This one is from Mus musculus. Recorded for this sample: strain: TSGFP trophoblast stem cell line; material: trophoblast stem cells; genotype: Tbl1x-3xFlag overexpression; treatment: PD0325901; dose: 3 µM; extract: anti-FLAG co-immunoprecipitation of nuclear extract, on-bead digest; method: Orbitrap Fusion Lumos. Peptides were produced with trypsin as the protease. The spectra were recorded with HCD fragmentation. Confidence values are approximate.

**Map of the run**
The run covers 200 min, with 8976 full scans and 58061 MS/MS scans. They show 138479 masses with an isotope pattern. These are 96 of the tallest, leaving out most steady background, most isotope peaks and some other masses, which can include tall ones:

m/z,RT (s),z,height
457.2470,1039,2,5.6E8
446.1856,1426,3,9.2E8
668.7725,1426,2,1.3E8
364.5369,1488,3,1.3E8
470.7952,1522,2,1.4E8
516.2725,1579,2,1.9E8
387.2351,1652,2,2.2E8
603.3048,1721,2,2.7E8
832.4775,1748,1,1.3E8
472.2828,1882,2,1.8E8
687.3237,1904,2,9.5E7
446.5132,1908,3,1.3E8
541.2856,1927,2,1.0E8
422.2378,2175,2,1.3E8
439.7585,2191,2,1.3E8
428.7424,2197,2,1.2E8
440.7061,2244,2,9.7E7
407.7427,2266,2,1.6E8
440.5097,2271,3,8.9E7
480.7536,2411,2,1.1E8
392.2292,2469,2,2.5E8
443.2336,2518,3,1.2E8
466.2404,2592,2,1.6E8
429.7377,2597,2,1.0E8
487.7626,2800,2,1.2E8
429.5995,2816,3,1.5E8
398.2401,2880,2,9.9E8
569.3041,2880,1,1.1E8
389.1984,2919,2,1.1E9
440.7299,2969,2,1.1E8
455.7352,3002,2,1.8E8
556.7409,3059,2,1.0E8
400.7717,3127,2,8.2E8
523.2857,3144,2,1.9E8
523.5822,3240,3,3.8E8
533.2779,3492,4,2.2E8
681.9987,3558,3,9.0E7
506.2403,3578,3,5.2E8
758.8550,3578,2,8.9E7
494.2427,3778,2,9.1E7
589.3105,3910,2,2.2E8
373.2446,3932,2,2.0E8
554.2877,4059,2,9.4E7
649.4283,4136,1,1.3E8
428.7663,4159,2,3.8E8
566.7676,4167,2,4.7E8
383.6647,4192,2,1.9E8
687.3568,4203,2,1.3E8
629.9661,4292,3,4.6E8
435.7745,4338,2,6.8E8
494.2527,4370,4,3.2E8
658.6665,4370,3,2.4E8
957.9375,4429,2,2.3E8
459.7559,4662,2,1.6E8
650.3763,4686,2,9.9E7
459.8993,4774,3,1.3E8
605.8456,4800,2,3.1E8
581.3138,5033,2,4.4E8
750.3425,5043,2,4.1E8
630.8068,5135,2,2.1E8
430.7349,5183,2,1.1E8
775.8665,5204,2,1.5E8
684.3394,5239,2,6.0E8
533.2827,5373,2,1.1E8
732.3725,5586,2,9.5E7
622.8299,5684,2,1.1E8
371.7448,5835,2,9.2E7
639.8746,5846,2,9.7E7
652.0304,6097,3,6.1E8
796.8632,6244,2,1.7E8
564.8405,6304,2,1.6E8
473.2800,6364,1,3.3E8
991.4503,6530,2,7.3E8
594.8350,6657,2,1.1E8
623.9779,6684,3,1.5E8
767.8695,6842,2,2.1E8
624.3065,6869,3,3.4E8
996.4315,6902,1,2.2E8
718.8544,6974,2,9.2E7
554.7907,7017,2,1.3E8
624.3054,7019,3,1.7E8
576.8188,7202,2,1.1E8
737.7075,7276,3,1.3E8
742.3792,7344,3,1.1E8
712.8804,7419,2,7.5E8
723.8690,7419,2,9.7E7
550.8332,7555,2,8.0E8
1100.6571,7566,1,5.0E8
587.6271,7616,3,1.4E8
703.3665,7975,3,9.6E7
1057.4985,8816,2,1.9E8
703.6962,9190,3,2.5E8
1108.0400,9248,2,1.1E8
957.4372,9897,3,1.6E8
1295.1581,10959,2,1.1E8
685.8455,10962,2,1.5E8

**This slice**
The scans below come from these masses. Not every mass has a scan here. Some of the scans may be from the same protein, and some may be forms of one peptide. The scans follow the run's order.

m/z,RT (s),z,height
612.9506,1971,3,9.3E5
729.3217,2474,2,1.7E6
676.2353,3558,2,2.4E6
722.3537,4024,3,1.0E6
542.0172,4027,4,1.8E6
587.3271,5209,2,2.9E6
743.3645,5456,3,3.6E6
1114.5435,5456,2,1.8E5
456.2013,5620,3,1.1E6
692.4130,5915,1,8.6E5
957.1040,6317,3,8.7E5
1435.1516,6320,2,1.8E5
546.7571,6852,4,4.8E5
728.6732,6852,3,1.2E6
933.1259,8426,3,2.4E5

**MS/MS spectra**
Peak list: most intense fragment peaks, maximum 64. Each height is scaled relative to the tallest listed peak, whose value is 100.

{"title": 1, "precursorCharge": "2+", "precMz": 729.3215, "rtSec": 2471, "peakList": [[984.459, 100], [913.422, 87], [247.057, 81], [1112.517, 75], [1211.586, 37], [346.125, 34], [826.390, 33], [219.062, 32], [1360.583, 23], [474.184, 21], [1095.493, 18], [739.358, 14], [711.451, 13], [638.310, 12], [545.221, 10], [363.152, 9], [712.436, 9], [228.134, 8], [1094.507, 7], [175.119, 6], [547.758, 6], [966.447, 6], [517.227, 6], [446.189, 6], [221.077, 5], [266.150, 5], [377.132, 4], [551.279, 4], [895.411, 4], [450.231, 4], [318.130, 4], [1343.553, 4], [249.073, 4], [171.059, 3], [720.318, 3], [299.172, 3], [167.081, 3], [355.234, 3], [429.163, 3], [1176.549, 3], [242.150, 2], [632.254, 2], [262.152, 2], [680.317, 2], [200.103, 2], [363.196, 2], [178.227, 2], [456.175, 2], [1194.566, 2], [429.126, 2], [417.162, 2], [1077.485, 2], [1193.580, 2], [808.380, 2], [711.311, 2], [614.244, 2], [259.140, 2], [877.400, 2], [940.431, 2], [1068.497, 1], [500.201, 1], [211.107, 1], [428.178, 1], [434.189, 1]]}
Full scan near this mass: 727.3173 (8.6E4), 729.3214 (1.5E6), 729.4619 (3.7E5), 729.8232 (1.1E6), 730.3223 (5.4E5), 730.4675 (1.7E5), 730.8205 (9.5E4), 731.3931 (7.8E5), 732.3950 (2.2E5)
Best hit: PC[+45.9877]VQASSTSTSTSR 99%
From: MORC family CW-type zinc finger protein 3 (Morc3, F7BJB9)
Annotation:
m/z 175.119: y(1)
m/z 262.152: y(2)
m/z 363.196: y(3)
m/z 450.231: y(4)
m/z 551.279: y(5)
m/z 638.310: y(6)
m/z 739.358: y(7)
m/z 826.390: y(8)
m/z 913.422: y(9)
m/z 984.459: y(10)
m/z 1112.517: y(11)
m/z 1211.586: y(12)
m/z 1360.583: y(13)
m/z 247.057: b(2)
m/z 346.125: b(3)
m/z 474.184: b(4)
m/z 545.221: b(5)
m/z 632.254: b(6)
m/z 808.380: y(8)-H2O
m/z 895.411: y(9)-H2O
m/z 966.447: y(10)-H2O
m/z 1094.507: y(11)-H2O
m/z 1095.493: y(11)-NH3
m/z 547.758: y(11)-H2O²⁺
m/z 1193.580: y(12)-H2O
m/z 1194.566: y(12)-NH3
m/z 1343.553: y(13)-NH3
m/z 456.175: b(4)-H2O
m/z 614.244: b(6)-H2O
m/z 219.062: a(2)
m/z 318.130: a(3)
m/z 446.189: a(4)
m/z 517.227: a(5)
m/z 720.318: prec-H2O²⁺
m/z 200.103: internal-QA
m/z 221.077: internal-C[+45.9877]V-CO
m/z 228.134: internal-VQ
m/z 249.073: internal-C[+45.9877]V
m/z 299.172: internal-VQA
m/z 363.152: internal-SSTS
m/z 377.132: internal-C[+45.9877]VQ

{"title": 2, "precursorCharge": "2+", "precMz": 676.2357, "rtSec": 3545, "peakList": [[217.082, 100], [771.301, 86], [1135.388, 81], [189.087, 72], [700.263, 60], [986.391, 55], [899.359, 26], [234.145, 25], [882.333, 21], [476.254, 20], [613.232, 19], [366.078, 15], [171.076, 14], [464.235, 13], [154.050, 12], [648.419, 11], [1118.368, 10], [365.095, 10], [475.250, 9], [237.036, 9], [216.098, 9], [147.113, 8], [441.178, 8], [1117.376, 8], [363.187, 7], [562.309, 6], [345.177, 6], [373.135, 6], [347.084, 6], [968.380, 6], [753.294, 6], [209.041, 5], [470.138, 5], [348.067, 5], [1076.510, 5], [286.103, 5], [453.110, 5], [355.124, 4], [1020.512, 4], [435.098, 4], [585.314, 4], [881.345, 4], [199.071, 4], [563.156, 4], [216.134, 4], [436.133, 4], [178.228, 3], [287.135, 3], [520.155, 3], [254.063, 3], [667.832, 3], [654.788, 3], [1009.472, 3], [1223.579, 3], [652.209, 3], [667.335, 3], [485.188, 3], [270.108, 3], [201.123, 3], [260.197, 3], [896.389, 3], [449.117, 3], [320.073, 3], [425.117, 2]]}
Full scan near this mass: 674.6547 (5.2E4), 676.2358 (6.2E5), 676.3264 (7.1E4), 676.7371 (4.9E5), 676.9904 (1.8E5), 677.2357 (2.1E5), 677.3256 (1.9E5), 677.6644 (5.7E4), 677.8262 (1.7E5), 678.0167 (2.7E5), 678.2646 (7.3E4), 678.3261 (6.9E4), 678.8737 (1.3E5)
Best hit: SEC[+45.9877]SQASC[+45.9877]TESK 99%
From: MORC family CW-type zinc finger protein 3 (Morc3, F7BJB9)
Annotation:
m/z 147.113: y(1)
m/z 234.145: y(2)
m/z 363.187: y(3)
m/z 464.235: y(4)
m/z 613.232: y(5)
m/z 700.263: y(6)
m/z 771.301: y(7)
m/z 899.359: y(8)
m/z 986.391: y(9)
m/z 1135.388: y(10)
m/z 217.082: b(2)
m/z 366.078: b(3)
m/z 453.110: b(4)
m/z 652.209: b(6)
m/z 216.134: y(2)-H2O
m/z 345.177: y(3)-H2O
m/z 753.294: y(7)-H2O
m/z 881.345: y(8)-H2O
m/z 882.333: y(8)-NH3
m/z 441.178: y(8)-H2O²⁺
m/z 968.380: y(9)-H2O
m/z 485.188: y(9)-NH3²⁺
m/z 1117.376: y(10)-H2O
m/z 1118.368: y(10)-NH3
m/z 199.071: b(2)-H2O
m/z 348.067: b(3)-H2O
m/z 435.098: b(4)-H2O
m/z 563.156: b(5)-H2O
m/z 189.087: a(2)
m/z 425.117: a(4)
m/z 209.041: internal-C[+45.9877]S-CO
m/z 216.098: internal-SQ
m/z 237.036: internal-C[+45.9877]S
m/z 287.135: internal-SQA
m/z 347.084: internal-C[+45.9877]SQ-H2O
m/z 365.095: internal-C[+45.9877]SQ
m/z 436.133: internal-C[+45.9877]SQA

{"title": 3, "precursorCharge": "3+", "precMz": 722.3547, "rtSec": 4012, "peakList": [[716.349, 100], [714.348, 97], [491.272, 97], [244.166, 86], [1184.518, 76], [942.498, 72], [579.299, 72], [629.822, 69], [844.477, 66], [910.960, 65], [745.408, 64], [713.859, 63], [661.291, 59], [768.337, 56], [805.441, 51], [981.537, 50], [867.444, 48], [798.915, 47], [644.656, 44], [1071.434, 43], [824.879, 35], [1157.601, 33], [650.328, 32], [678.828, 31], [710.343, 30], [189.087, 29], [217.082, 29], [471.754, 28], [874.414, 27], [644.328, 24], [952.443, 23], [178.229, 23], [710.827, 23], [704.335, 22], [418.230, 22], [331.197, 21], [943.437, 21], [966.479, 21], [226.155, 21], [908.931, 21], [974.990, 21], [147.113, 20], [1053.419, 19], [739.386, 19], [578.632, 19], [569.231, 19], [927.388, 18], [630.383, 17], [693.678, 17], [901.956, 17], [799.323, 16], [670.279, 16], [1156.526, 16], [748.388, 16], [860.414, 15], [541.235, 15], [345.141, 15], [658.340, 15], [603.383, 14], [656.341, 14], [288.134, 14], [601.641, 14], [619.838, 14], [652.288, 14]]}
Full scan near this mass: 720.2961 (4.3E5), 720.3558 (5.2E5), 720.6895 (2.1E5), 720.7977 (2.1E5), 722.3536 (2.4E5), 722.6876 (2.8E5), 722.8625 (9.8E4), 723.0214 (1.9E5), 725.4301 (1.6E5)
Best hit: SEQSHTEQSGIHVDLVSSPK 99%
From: MORC family CW-type zinc finger protein 3 (Morc3, F7BJB9)
Annotation:
m/z 147.113: y(1)
m/z 244.166: y(2)
m/z 331.197: y(3)
m/z 418.230: y(4)
m/z 630.383: y(6)
m/z 745.408: y(7)
m/z 844.477: y(8)
m/z 981.537: y(9)
m/z 491.272: y(9)²⁺
m/z 619.838: y(12)²⁺
m/z 748.388: y(14)²⁺
m/z 798.915: y(15)²⁺
m/z 867.444: y(16)²⁺
m/z 910.960: y(17)²⁺
m/z 974.990: y(18)²⁺
m/z 650.328: y(18)³⁺
m/z 217.082: b(2)
m/z 345.141: b(3)
m/z 569.231: b(5)
m/z 670.279: b(6)
m/z 799.323: b(7)
m/z 927.388: b(8)
m/z 1071.434: b(10)
m/z 1184.518: b(11)
m/z 661.291: b(12)²⁺
m/z 710.827: b(13)²⁺
m/z 768.337: b(14)²⁺
m/z 824.879: b(15)²⁺
m/z 874.414: b(16)²⁺
m/z 226.155: y(2)-H2O
m/z 739.386: y(14)-H2O²⁺
m/z 901.956: y(17)-H2O²⁺
m/z 966.479: y(18)-NH3²⁺
m/z 1053.419: b(10)-H2O
m/z 652.288: b(12)-H2O²⁺
m/z 908.931: b(17)-H2O²⁺
m/z 952.443: b(18)-H2O²⁺
m/z 189.087: a(2)
m/z 541.235: a(5)
m/z 1156.526: a(11)
m/z 716.349: prec-H2O³⁺

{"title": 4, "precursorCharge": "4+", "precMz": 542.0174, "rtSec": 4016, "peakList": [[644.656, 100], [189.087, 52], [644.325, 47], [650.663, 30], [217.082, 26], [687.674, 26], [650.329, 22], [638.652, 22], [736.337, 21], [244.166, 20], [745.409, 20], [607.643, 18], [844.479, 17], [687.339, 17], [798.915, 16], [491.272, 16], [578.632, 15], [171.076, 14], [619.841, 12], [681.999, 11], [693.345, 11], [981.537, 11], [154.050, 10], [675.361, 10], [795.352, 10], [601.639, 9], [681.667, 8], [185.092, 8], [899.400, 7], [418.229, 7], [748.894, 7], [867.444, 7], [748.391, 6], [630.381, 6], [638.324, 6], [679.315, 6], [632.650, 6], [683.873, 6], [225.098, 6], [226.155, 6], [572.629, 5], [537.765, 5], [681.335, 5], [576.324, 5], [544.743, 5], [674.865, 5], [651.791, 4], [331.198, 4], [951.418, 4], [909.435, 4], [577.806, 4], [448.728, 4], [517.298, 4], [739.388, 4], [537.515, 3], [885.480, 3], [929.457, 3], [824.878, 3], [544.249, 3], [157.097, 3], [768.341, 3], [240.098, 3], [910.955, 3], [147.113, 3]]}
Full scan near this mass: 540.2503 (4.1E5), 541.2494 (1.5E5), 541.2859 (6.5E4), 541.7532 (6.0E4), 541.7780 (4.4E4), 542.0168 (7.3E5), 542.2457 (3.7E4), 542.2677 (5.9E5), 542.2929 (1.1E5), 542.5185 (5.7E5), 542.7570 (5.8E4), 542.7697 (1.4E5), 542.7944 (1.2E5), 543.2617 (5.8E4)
The same neutral mass as scan 3, in a different charge state and at about the same time. The peaks in common include scan 3's y(9), y(9)²⁺, y(12)²⁺, y(14)²⁺, y(15)²⁺, y(16)²⁺, y(17)²⁺ and y(18)³⁺.
Best hit: SEQSHTEQSGIHVDLVSSPK 99%
From: MORC family CW-type zinc finger protein 3 (Morc3, F7BJB9)
Annotation:
m/z 147.113: y(1)
m/z 244.166: y(2)
m/z 331.198: y(3)
m/z 418.229: y(4)
m/z 517.298: y(5)
m/z 630.381: y(6)
m/z 745.409: y(7)
m/z 844.479: y(8)
m/z 981.537: y(9)
m/z 491.272: y(9)²⁺
m/z 576.324: y(11)²⁺
m/z 619.841: y(12)²⁺
m/z 683.873: y(13)²⁺
m/z 748.391: y(14)²⁺
m/z 798.915: y(15)²⁺
m/z 867.444: y(16)²⁺
m/z 578.632: y(16)³⁺
m/z 910.955: y(17)²⁺
m/z 607.643: y(17)³⁺
m/z 650.329: y(18)³⁺
m/z 693.345: y(19)³⁺
m/z 217.082: b(2)
m/z 768.341: b(14)²⁺
m/z 824.878: b(15)²⁺
m/z 226.155: y(2)-H2O
m/z 157.097: y(3)-H2O²⁺
m/z 674.865: y(13)-H2O²⁺
m/z 675.361: y(13)-NH3²⁺
m/z 739.388: y(14)-H2O²⁺
m/z 189.087: a(2)
m/z 537.515: prec-H2O⁴⁺
m/z 537.765: prec-NH3⁴⁺
m/z 185.092: internal-SP
m/z 225.098: internal-SH
m/z 650.663: y(18)³⁺+i
m/z 748.894: y(14)²⁺+i

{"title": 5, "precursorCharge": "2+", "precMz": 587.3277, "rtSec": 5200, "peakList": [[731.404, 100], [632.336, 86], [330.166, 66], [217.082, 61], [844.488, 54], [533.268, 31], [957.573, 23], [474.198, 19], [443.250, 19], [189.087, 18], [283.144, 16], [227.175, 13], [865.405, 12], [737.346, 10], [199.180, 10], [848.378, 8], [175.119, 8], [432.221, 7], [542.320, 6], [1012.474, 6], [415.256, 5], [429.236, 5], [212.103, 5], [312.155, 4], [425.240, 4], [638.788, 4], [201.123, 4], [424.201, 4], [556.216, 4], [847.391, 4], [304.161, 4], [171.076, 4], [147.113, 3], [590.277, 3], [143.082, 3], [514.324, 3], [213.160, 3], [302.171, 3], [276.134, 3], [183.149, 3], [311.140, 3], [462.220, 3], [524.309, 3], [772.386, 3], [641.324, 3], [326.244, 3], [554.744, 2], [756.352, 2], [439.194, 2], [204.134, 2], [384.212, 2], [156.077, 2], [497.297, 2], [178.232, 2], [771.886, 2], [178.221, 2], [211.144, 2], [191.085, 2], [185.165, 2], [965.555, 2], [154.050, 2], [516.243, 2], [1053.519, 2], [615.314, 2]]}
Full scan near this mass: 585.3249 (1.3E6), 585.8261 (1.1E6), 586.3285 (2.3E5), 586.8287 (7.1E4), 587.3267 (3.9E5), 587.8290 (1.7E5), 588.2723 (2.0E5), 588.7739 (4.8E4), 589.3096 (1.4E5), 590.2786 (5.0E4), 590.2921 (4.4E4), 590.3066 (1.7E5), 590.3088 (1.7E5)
Best hit: SELLVVTQER 99%
From: MORC family CW-type zinc finger protein 3 (Morc3, F7BJB9)
Annotation:
m/z 175.119: y(1)
m/z 304.161: y(2)
m/z 432.221: y(3)
m/z 533.268: y(4)
m/z 632.336: y(5)
m/z 731.404: y(6)
m/z 844.488: y(7)
m/z 957.573: y(8)
m/z 217.082: b(2)
m/z 330.166: b(3)
m/z 443.250: b(4)
m/z 542.320: b(5)
m/z 516.243: y(4)-NH3
m/z 615.314: y(5)-NH3
m/z 312.155: b(3)-H2O
m/z 425.240: b(4)-H2O
m/z 524.309: b(5)-H2O
m/z 189.087: a(2)
m/z 302.171: a(3)
m/z 415.256: a(4)
m/z 514.324: a(5)
m/z 185.165: internal-LV-CO
m/z 199.180: internal-LL-CO
m/z 201.123: internal-VT
m/z 213.160: internal-LV
m/z 227.175: internal-LL
m/z 326.244: internal-LLV

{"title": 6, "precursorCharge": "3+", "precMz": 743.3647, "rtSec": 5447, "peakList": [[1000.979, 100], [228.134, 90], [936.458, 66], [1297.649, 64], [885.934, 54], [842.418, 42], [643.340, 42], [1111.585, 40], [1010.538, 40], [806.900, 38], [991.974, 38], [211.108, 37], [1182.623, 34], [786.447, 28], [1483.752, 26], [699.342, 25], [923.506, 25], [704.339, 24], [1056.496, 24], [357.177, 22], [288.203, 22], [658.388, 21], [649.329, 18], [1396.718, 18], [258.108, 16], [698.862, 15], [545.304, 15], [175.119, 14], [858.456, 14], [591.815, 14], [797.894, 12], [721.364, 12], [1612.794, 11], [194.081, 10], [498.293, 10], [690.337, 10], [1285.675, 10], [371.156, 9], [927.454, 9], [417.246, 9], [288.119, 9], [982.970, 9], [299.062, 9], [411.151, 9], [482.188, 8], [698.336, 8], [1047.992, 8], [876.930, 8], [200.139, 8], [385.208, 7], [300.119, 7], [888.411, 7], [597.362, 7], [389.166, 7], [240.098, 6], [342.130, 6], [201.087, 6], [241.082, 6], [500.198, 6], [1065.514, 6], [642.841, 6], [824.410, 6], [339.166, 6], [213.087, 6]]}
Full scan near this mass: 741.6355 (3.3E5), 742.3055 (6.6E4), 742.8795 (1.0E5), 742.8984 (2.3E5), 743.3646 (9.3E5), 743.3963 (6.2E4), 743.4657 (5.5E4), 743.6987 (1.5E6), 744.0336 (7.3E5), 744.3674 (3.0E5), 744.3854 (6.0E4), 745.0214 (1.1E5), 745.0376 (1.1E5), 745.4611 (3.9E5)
Best hit: VQETSAESVDATSHQLQELR 99%
From: MORC family CW-type zinc finger protein 3 (Morc3, F7BJB9)
Annotation:
m/z 175.119: y(1)
m/z 288.203: y(2)
m/z 417.246: y(3)
m/z 545.304: y(4)
m/z 658.388: y(5)
m/z 786.447: y(6)
m/z 923.506: y(7)
m/z 1010.538: y(8)
m/z 1111.585: y(9)
m/z 1182.623: y(10)
m/z 591.815: y(10)²⁺
m/z 1297.649: y(11)
m/z 649.329: y(11)²⁺
m/z 1396.718: y(12)
m/z 698.862: y(12)²⁺
m/z 1483.752: y(13)
m/z 1612.794: y(14)
m/z 806.900: y(14)²⁺
m/z 842.418: y(15)²⁺
m/z 885.934: y(16)²⁺
m/z 936.458: y(17)²⁺
m/z 1000.979: y(18)²⁺
m/z 228.134: b(2)
m/z 357.177: b(3)
m/z 797.894: y(14)-H2O²⁺
m/z 876.930: y(16)-H2O²⁺
m/z 927.454: y(17)-H2O²⁺
m/z 991.974: y(18)-H2O²⁺
m/z 1056.496: y(19)-NH3²⁺
m/z 211.108: b(2)-NH3
m/z 339.166: b(3)-H2O
m/z 200.139: a(2)
m/z 201.087: internal-AE
m/z 240.098: internal-QE-H2O
m/z 258.108: internal-QE
m/z 288.119: internal-SAE
m/z 389.166: internal-ETSA

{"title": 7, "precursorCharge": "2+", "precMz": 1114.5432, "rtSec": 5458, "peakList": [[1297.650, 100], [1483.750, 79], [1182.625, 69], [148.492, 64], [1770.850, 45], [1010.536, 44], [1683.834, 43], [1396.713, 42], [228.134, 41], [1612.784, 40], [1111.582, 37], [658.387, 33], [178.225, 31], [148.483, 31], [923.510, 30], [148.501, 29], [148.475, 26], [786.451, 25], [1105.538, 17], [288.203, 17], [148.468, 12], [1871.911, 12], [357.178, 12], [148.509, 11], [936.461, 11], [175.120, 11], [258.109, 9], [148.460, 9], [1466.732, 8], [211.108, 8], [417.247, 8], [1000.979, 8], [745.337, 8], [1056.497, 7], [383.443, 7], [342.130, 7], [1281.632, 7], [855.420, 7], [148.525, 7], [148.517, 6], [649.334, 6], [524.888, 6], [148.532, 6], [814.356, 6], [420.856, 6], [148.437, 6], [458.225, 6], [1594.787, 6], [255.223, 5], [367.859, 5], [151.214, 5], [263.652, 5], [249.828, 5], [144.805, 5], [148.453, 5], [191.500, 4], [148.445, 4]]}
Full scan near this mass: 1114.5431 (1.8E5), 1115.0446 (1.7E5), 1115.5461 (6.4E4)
Same neutral mass as scan 6, at another charge and at about the same time. The peaks in common include scan 6's y(10), y(11), y(11)²⁺, y(12), y(13), y(14), y(17)²⁺ and y(18)²⁺.
Best hit: VQETSAESVDATSHQLQELR 99%
From: MORC family CW-type zinc finger protein 3 (Morc3, F7BJB9)
Annotation:
m/z 175.120: y(1)
m/z 288.203: y(2)
m/z 417.247: y(3)
m/z 658.387: y(5)
m/z 786.451: y(6)
m/z 923.510: y(7)
m/z 1010.536: y(8)
m/z 1111.582: y(9)
m/z 1182.625: y(10)
m/z 1297.650: y(11)
m/z 649.334: y(11)²⁺
m/z 1396.713: y(12)
m/z 1483.750: y(13)
m/z 1612.784: y(14)
m/z 1683.834: y(15)
m/z 1770.850: y(16)
m/z 1871.911: y(17)
m/z 936.461: y(17)²⁺
m/z 1000.979: y(18)²⁺
m/z 228.134: b(2)
m/z 357.178: b(3)
m/z 458.225: b(4)
m/z 745.337: b(7)
m/z 1466.732: y(13)-NH3
m/z 1594.787: y(14)-H2O
m/z 1056.497: y(19)-NH3²⁺
m/z 211.108: b(2)-NH3
m/z 814.356: b(8)-H2O
m/z 1105.538: prec-H2O²⁺
m/z 258.109: internal-QE

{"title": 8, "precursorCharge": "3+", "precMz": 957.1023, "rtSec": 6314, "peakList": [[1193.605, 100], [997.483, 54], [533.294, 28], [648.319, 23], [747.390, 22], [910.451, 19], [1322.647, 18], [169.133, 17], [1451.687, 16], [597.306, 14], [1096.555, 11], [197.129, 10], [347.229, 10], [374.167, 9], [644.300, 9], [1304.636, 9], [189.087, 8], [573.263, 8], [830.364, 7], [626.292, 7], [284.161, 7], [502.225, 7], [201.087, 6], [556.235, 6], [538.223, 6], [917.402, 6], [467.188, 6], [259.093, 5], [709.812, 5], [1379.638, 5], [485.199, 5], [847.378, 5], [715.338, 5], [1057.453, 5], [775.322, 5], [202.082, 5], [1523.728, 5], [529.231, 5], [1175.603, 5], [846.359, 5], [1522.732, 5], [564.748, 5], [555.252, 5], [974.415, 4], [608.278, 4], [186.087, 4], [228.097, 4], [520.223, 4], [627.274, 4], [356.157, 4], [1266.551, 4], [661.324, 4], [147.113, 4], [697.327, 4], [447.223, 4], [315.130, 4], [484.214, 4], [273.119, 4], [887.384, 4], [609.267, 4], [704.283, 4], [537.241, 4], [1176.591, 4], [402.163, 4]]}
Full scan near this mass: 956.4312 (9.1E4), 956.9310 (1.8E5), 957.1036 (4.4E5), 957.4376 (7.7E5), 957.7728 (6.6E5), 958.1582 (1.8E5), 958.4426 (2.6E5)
Best hit: STGQQAAADGSTASNAEEPVSYVDGESLK 99%
From: MORC family CW-type zinc finger protein 3 (Morc3, F7BJB9)
Annotation:
m/z 147.113: y(1)
m/z 347.229: y(3)
m/z 533.294: y(5)
m/z 648.319: y(6)
m/z 747.390: y(7)
m/z 910.451: y(8)
m/z 997.483: y(9)
m/z 1096.555: y(10)
m/z 1193.605: y(11)
m/z 597.306: y(11)²⁺
m/z 1322.647: y(12)
m/z 1451.687: y(13)
m/z 1522.732: y(14)
m/z 189.087: b(2)
m/z 374.167: b(4)
m/z 502.225: b(5)
m/z 573.263: b(6)
m/z 644.300: b(7)
m/z 715.338: b(8)
m/z 830.364: b(9)
m/z 887.384: b(10)
m/z 974.415: b(11)
m/z 1175.603: y(11)-H2O
m/z 1304.636: y(12)-H2O
m/z 228.097: b(3)-H2O
m/z 356.157: b(4)-H2O
m/z 484.214: b(5)-H2O
m/z 485.199: b(5)-NH3
m/z 555.252: b(6)-H2O
m/z 556.235: b(6)-NH3
m/z 626.292: b(7)-H2O
m/z 627.274: b(7)-NH3
m/z 697.327: b(8)-H2O
m/z 1057.453: b(12)-H2O
m/z 169.133: internal-PV-CO
m/z 186.087: internal-GQ
m/z 197.129: internal-PV
m/z 201.087: internal-AE
m/z 202.082: internal-SN
m/z 259.093: internal-EE
m/z 273.119: internal-ASN
m/z 284.161: internal-PVS
m/z 315.130: internal-NAE
m/z 402.163: internal-SNAE
m/z 447.223: internal-PVSY
m/z 1523.728: y(14)+i

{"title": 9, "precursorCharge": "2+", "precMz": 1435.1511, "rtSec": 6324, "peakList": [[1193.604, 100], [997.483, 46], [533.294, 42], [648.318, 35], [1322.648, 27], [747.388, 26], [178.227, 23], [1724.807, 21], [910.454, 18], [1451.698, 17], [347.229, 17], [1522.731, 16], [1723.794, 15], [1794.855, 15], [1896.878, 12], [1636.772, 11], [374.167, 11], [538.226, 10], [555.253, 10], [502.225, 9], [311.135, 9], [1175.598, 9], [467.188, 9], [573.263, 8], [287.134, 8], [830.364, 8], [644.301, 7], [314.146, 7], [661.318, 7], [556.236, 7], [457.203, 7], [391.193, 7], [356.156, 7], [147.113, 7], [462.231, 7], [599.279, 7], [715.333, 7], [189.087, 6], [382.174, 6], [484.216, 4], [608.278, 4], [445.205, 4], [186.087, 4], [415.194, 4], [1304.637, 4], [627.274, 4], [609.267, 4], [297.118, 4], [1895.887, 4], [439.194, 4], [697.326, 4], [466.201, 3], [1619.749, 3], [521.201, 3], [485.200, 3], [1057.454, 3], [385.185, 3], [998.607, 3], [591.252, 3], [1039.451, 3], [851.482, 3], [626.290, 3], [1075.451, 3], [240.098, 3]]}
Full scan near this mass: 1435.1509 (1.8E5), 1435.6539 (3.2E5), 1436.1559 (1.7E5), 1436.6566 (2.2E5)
The same neutral mass as scan 8, in a different charge state and at about the same time. The peaks in common include that scan's y(6), y(7), y(8), y(9), y(11), y(12), y(13) and y(14).
Best hit: STGQQAAADGSTASNAEEPVSYVDGESLK 99%
From: MORC family CW-type zinc finger protein 3 (Morc3, F7BJB9)
Annotation:
m/z 147.113: y(1)
m/z 347.229: y(3)
m/z 533.294: y(5)
m/z 648.318: y(6)
m/z 747.388: y(7)
m/z 910.454: y(8)
m/z 997.483: y(9)
m/z 1193.604: y(11)
m/z 1322.648: y(12)
m/z 1451.698: y(13)
m/z 1522.731: y(14)
m/z 1636.772: y(15)
m/z 1723.794: y(16)
m/z 1895.887: y(18)
m/z 189.087: b(2)
m/z 374.167: b(4)
m/z 502.225: b(5)
m/z 573.263: b(6)
m/z 644.301: b(7)
m/z 715.333: b(8)
m/z 830.364: b(9)
m/z 1175.598: y(11)-H2O
m/z 1304.637: y(12)-H2O
m/z 1619.749: y(15)-NH3
m/z 356.156: b(4)-H2O
m/z 484.216: b(5)-H2O
m/z 485.200: b(5)-NH3
m/z 555.253: b(6)-H2O
m/z 556.236: b(6)-NH3
m/z 626.290: b(7)-H2O
m/z 627.274: b(7)-NH3
m/z 697.326: b(8)-H2O
m/z 1057.454: b(12)-H2O
m/z 186.087: internal-GQ
m/z 287.134: internal-TGQ
m/z 314.146: internal-GQQ
m/z 385.185: internal-GQQA
m/z 415.194: internal-TGQQ
m/z 661.318: internal-PVSYVD
m/z 1724.807: y(16)+i

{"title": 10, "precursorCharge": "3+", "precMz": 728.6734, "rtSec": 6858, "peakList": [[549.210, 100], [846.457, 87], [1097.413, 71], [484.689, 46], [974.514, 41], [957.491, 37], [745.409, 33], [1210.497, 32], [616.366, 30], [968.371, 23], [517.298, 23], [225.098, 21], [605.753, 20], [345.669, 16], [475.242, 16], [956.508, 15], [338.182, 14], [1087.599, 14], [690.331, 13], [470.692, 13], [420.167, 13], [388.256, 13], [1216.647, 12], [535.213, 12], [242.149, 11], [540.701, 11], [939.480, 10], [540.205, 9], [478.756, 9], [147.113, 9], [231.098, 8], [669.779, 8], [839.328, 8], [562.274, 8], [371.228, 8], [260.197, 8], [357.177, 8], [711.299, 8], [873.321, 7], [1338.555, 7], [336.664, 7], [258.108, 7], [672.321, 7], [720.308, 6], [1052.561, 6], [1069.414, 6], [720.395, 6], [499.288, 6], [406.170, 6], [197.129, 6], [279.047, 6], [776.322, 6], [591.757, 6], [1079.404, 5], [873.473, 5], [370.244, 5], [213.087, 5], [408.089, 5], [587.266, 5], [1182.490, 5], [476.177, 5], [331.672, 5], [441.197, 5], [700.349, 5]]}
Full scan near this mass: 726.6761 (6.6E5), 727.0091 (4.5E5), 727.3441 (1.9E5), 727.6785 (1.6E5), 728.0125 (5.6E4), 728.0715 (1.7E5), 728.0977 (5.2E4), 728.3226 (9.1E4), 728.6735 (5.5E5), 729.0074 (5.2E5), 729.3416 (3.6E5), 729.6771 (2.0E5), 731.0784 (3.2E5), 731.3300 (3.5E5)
Best hit: SHIHSQC[+45.9877]EELQTEVEQLK 99%
From: MORC family CW-type zinc finger protein 3 (Morc3, F7BJB9)
Annotation:
m/z 147.113: y(1)
m/z 260.197: y(2)
m/z 388.256: y(3)
m/z 517.298: y(4)
m/z 616.366: y(5)
m/z 745.409: y(6)
m/z 846.457: y(7)
m/z 974.514: y(8)
m/z 1087.599: y(9)
m/z 1216.647: y(10)
m/z 225.098: b(2)
m/z 338.182: b(3)
m/z 475.242: b(4)
m/z 562.274: b(5)
m/z 690.331: b(6)
m/z 345.669: b(6)²⁺
m/z 839.328: b(7)
m/z 420.167: b(7)²⁺
m/z 968.371: b(8)
m/z 484.689: b(8)²⁺
m/z 1097.413: b(9)
m/z 549.210: b(9)²⁺
m/z 1210.497: b(10)
m/z 605.753: b(10)²⁺
m/z 1338.555: b(11)
m/z 669.779: b(11)²⁺
m/z 720.308: b(12)²⁺
m/z 370.244: y(3)-H2O
m/z 371.228: y(3)-NH3
m/z 499.288: y(4)-H2O
m/z 956.508: y(8)-H2O
m/z 957.491: y(8)-NH3
m/z 478.756: y(8)-H2O²⁺
m/z 672.321: b(6)-H2O
m/z 336.664: b(6)-H2O²⁺
m/z 476.177: b(8)-NH3²⁺
m/z 1079.404: b(9)-H2O
m/z 540.205: b(9)-H2O²⁺
m/z 540.701: b(9)-NH3²⁺
m/z 711.299: b(12)-H2O²⁺
m/z 1069.414: a(9)
m/z 213.087: internal-TE-H2O
m/z 231.098: internal-TE
m/z 242.149: internal-LQ
m/z 258.108: internal-EQ
m/z 279.047: internal-C[+45.9877]E
m/z 357.177: internal-VEQ
m/z 408.089: internal-C[+45.9877]EE

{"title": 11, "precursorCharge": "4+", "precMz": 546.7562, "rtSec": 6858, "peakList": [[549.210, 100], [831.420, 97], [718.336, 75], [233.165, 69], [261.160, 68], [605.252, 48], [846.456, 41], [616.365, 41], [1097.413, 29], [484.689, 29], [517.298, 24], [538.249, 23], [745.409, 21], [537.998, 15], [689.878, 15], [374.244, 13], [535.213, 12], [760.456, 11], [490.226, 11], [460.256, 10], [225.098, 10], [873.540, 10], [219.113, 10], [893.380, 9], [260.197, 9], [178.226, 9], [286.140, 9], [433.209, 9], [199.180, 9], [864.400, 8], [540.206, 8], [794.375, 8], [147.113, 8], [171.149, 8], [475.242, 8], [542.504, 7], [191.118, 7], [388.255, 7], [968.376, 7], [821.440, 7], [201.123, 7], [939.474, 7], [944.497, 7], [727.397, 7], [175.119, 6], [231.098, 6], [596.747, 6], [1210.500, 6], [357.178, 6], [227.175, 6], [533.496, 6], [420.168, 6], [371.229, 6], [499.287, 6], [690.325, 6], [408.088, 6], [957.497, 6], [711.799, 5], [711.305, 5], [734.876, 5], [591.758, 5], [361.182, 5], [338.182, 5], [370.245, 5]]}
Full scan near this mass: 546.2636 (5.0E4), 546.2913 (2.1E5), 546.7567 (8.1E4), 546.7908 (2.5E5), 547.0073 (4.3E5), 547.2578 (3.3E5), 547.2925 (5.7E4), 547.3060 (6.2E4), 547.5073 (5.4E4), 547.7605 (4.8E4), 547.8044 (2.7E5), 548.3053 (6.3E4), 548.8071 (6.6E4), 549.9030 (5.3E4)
Same neutral mass as scan 10, in a different charge state and at about the same time. The peaks in common include that scan's b(10), y(1), y(2), y(3), y(4), y(5), y(6) and y(7).
Best hit: SHIHSQC[+45.9877]EELQTEVEQLK 99%
From: MORC family CW-type zinc finger protein 3 (Morc3, F7BJB9)
Annotation:
m/z 147.113: y(1)
m/z 260.197: y(2)
m/z 388.255: y(3)
m/z 517.298: y(4)
m/z 616.365: y(5)
m/z 745.409: y(6)
m/z 846.456: y(7)
m/z 225.098: b(2)
m/z 338.182: b(3)
m/z 475.242: b(4)
m/z 690.325: b(6)
m/z 420.168: b(7)²⁺
m/z 968.376: b(8)
m/z 484.689: b(8)²⁺
m/z 1097.413: b(9)
m/z 549.210: b(9)²⁺
m/z 1210.500: b(10)
m/z 370.245: y(3)-H2O
m/z 371.229: y(3)-NH3
m/z 499.287: y(4)-H2O
m/z 727.397: y(6)-H2O
m/z 957.497: y(8)-NH3
m/z 540.206: b(9)-H2O²⁺
m/z 596.747: b(10)-H2O²⁺
m/z 711.305: b(12)-H2O²⁺
m/z 711.799: b(12)-NH3²⁺
m/z 542.504: prec-NH3⁴⁺
m/z 357.178: internal-VEQ
m/z 408.088: internal-C[+45.9877]EE
Looks chimeric with: FLIIDEADR/2 at m/z 546.29, with y(1) 175.119, b(2) 261.160, y(3) 361.182, b(3) 374.244, y(4) 490.226, y(5) 605.252, y(6) 718.336, y(7) 831.420

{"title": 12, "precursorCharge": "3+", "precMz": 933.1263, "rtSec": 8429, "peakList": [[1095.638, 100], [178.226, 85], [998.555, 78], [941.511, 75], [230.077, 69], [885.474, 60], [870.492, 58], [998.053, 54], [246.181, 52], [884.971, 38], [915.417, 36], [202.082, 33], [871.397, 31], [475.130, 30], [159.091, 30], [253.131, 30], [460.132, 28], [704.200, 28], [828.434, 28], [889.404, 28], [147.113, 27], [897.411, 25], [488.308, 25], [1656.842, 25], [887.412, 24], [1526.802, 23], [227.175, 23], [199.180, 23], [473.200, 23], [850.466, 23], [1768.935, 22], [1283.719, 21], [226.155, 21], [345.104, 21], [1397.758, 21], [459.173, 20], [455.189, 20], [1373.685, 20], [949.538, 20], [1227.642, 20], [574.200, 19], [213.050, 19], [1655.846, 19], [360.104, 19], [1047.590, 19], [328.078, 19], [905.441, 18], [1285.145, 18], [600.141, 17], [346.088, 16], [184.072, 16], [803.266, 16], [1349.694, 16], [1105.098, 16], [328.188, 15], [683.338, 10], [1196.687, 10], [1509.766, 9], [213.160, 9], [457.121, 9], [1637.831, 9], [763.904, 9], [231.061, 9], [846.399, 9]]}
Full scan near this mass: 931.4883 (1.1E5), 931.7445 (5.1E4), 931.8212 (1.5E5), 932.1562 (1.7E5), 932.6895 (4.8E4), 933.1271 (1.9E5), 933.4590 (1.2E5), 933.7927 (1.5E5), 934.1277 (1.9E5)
Best hit: NDDDEDVIILEENSTPKPAVDLEVK 99%
From: MORC family CW-type zinc finger protein 3 (Morc3, F7BJB9)
Annotation:
m/z 147.113: y(1)
m/z 246.181: y(2)
m/z 488.308: y(4)
m/z 870.492: y(8)
m/z 1095.638: y(10)
m/z 1196.687: y(11)
m/z 1283.719: y(12)
m/z 1397.758: y(13)
m/z 1526.802: y(14)
m/z 763.904: y(14)²⁺
m/z 1655.846: y(15)
m/z 828.434: y(15)²⁺
m/z 1768.935: y(16)
m/z 884.971: y(16)²⁺
m/z 941.511: y(17)²⁺
m/z 998.053: y(18)²⁺
m/z 1047.590: y(19)²⁺
m/z 1105.098: y(20)²⁺
m/z 230.077: b(2)
m/z 345.104: b(3)
m/z 460.132: b(4)
m/z 704.200: b(6)
m/z 803.266: b(7)
m/z 1509.766: y(14)-NH3
m/z 1637.831: y(15)-H2O
m/z 213.050: b(2)-NH3
m/z 328.078: b(3)-NH3
m/z 202.082: a(2)
m/z 199.180: internal-II-CO
m/z 213.160: internal-VI
m/z 226.155: internal-PK
m/z 227.175: internal-II
m/z 231.061: internal-DD
m/z 328.188: internal-DVI
m/z 346.088: internal-DDD
m/z 360.104: internal-DDE
m/z 459.173: internal-DEDV
m/z 475.130: internal-DDDE
m/z 885.474: y(16)²⁺+i
m/z 998.555: y(18)²⁺+i
m/z 1656.842: y(15)+i

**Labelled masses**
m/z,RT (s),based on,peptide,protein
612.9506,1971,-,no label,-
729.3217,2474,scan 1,PC[+45.9877]VQASSTSTSTSR,Morc3
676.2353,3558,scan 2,SEC[+45.9877]SQASC[+45.9877]TESK,Morc3
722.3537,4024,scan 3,SEQSHTEQSGIHVDLVSSPK,Morc3
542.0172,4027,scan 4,SEQSHTEQSGIHVDLVSSPK,Morc3
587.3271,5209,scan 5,SELLVVTQER,Morc3
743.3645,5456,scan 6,VQETSAESVDATSHQLQELR,Morc3
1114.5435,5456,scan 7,VQETSAESVDATSHQLQELR,Morc3
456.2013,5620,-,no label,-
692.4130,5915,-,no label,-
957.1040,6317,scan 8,STGQQAAADGSTASNAEEPVSYVDGESLK,Morc3
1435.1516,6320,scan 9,STGQQAAADGSTASNAEEPVSYVDGESLK,Morc3
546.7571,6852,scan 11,SHIHSQC[+45.9877]EELQTEVEQLK,Morc3
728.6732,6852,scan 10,SHIHSQC[+45.9877]EELQTEVEQLK,Morc3
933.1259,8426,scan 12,NDDDEDVIILEENSTPKPAVDLEVK,Morc3

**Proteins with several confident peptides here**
- Scans 1, 2, 3, 4, 5, 6, 7, 8, 9, 10, 11 and 12: 8 peptides of MORC family CW-type zinc finger protein 3 (Morc3, F7BJB9). These scans cover residues 574-598, 605-638, 684-713, 798-809 and 848-894 of its 942 residues.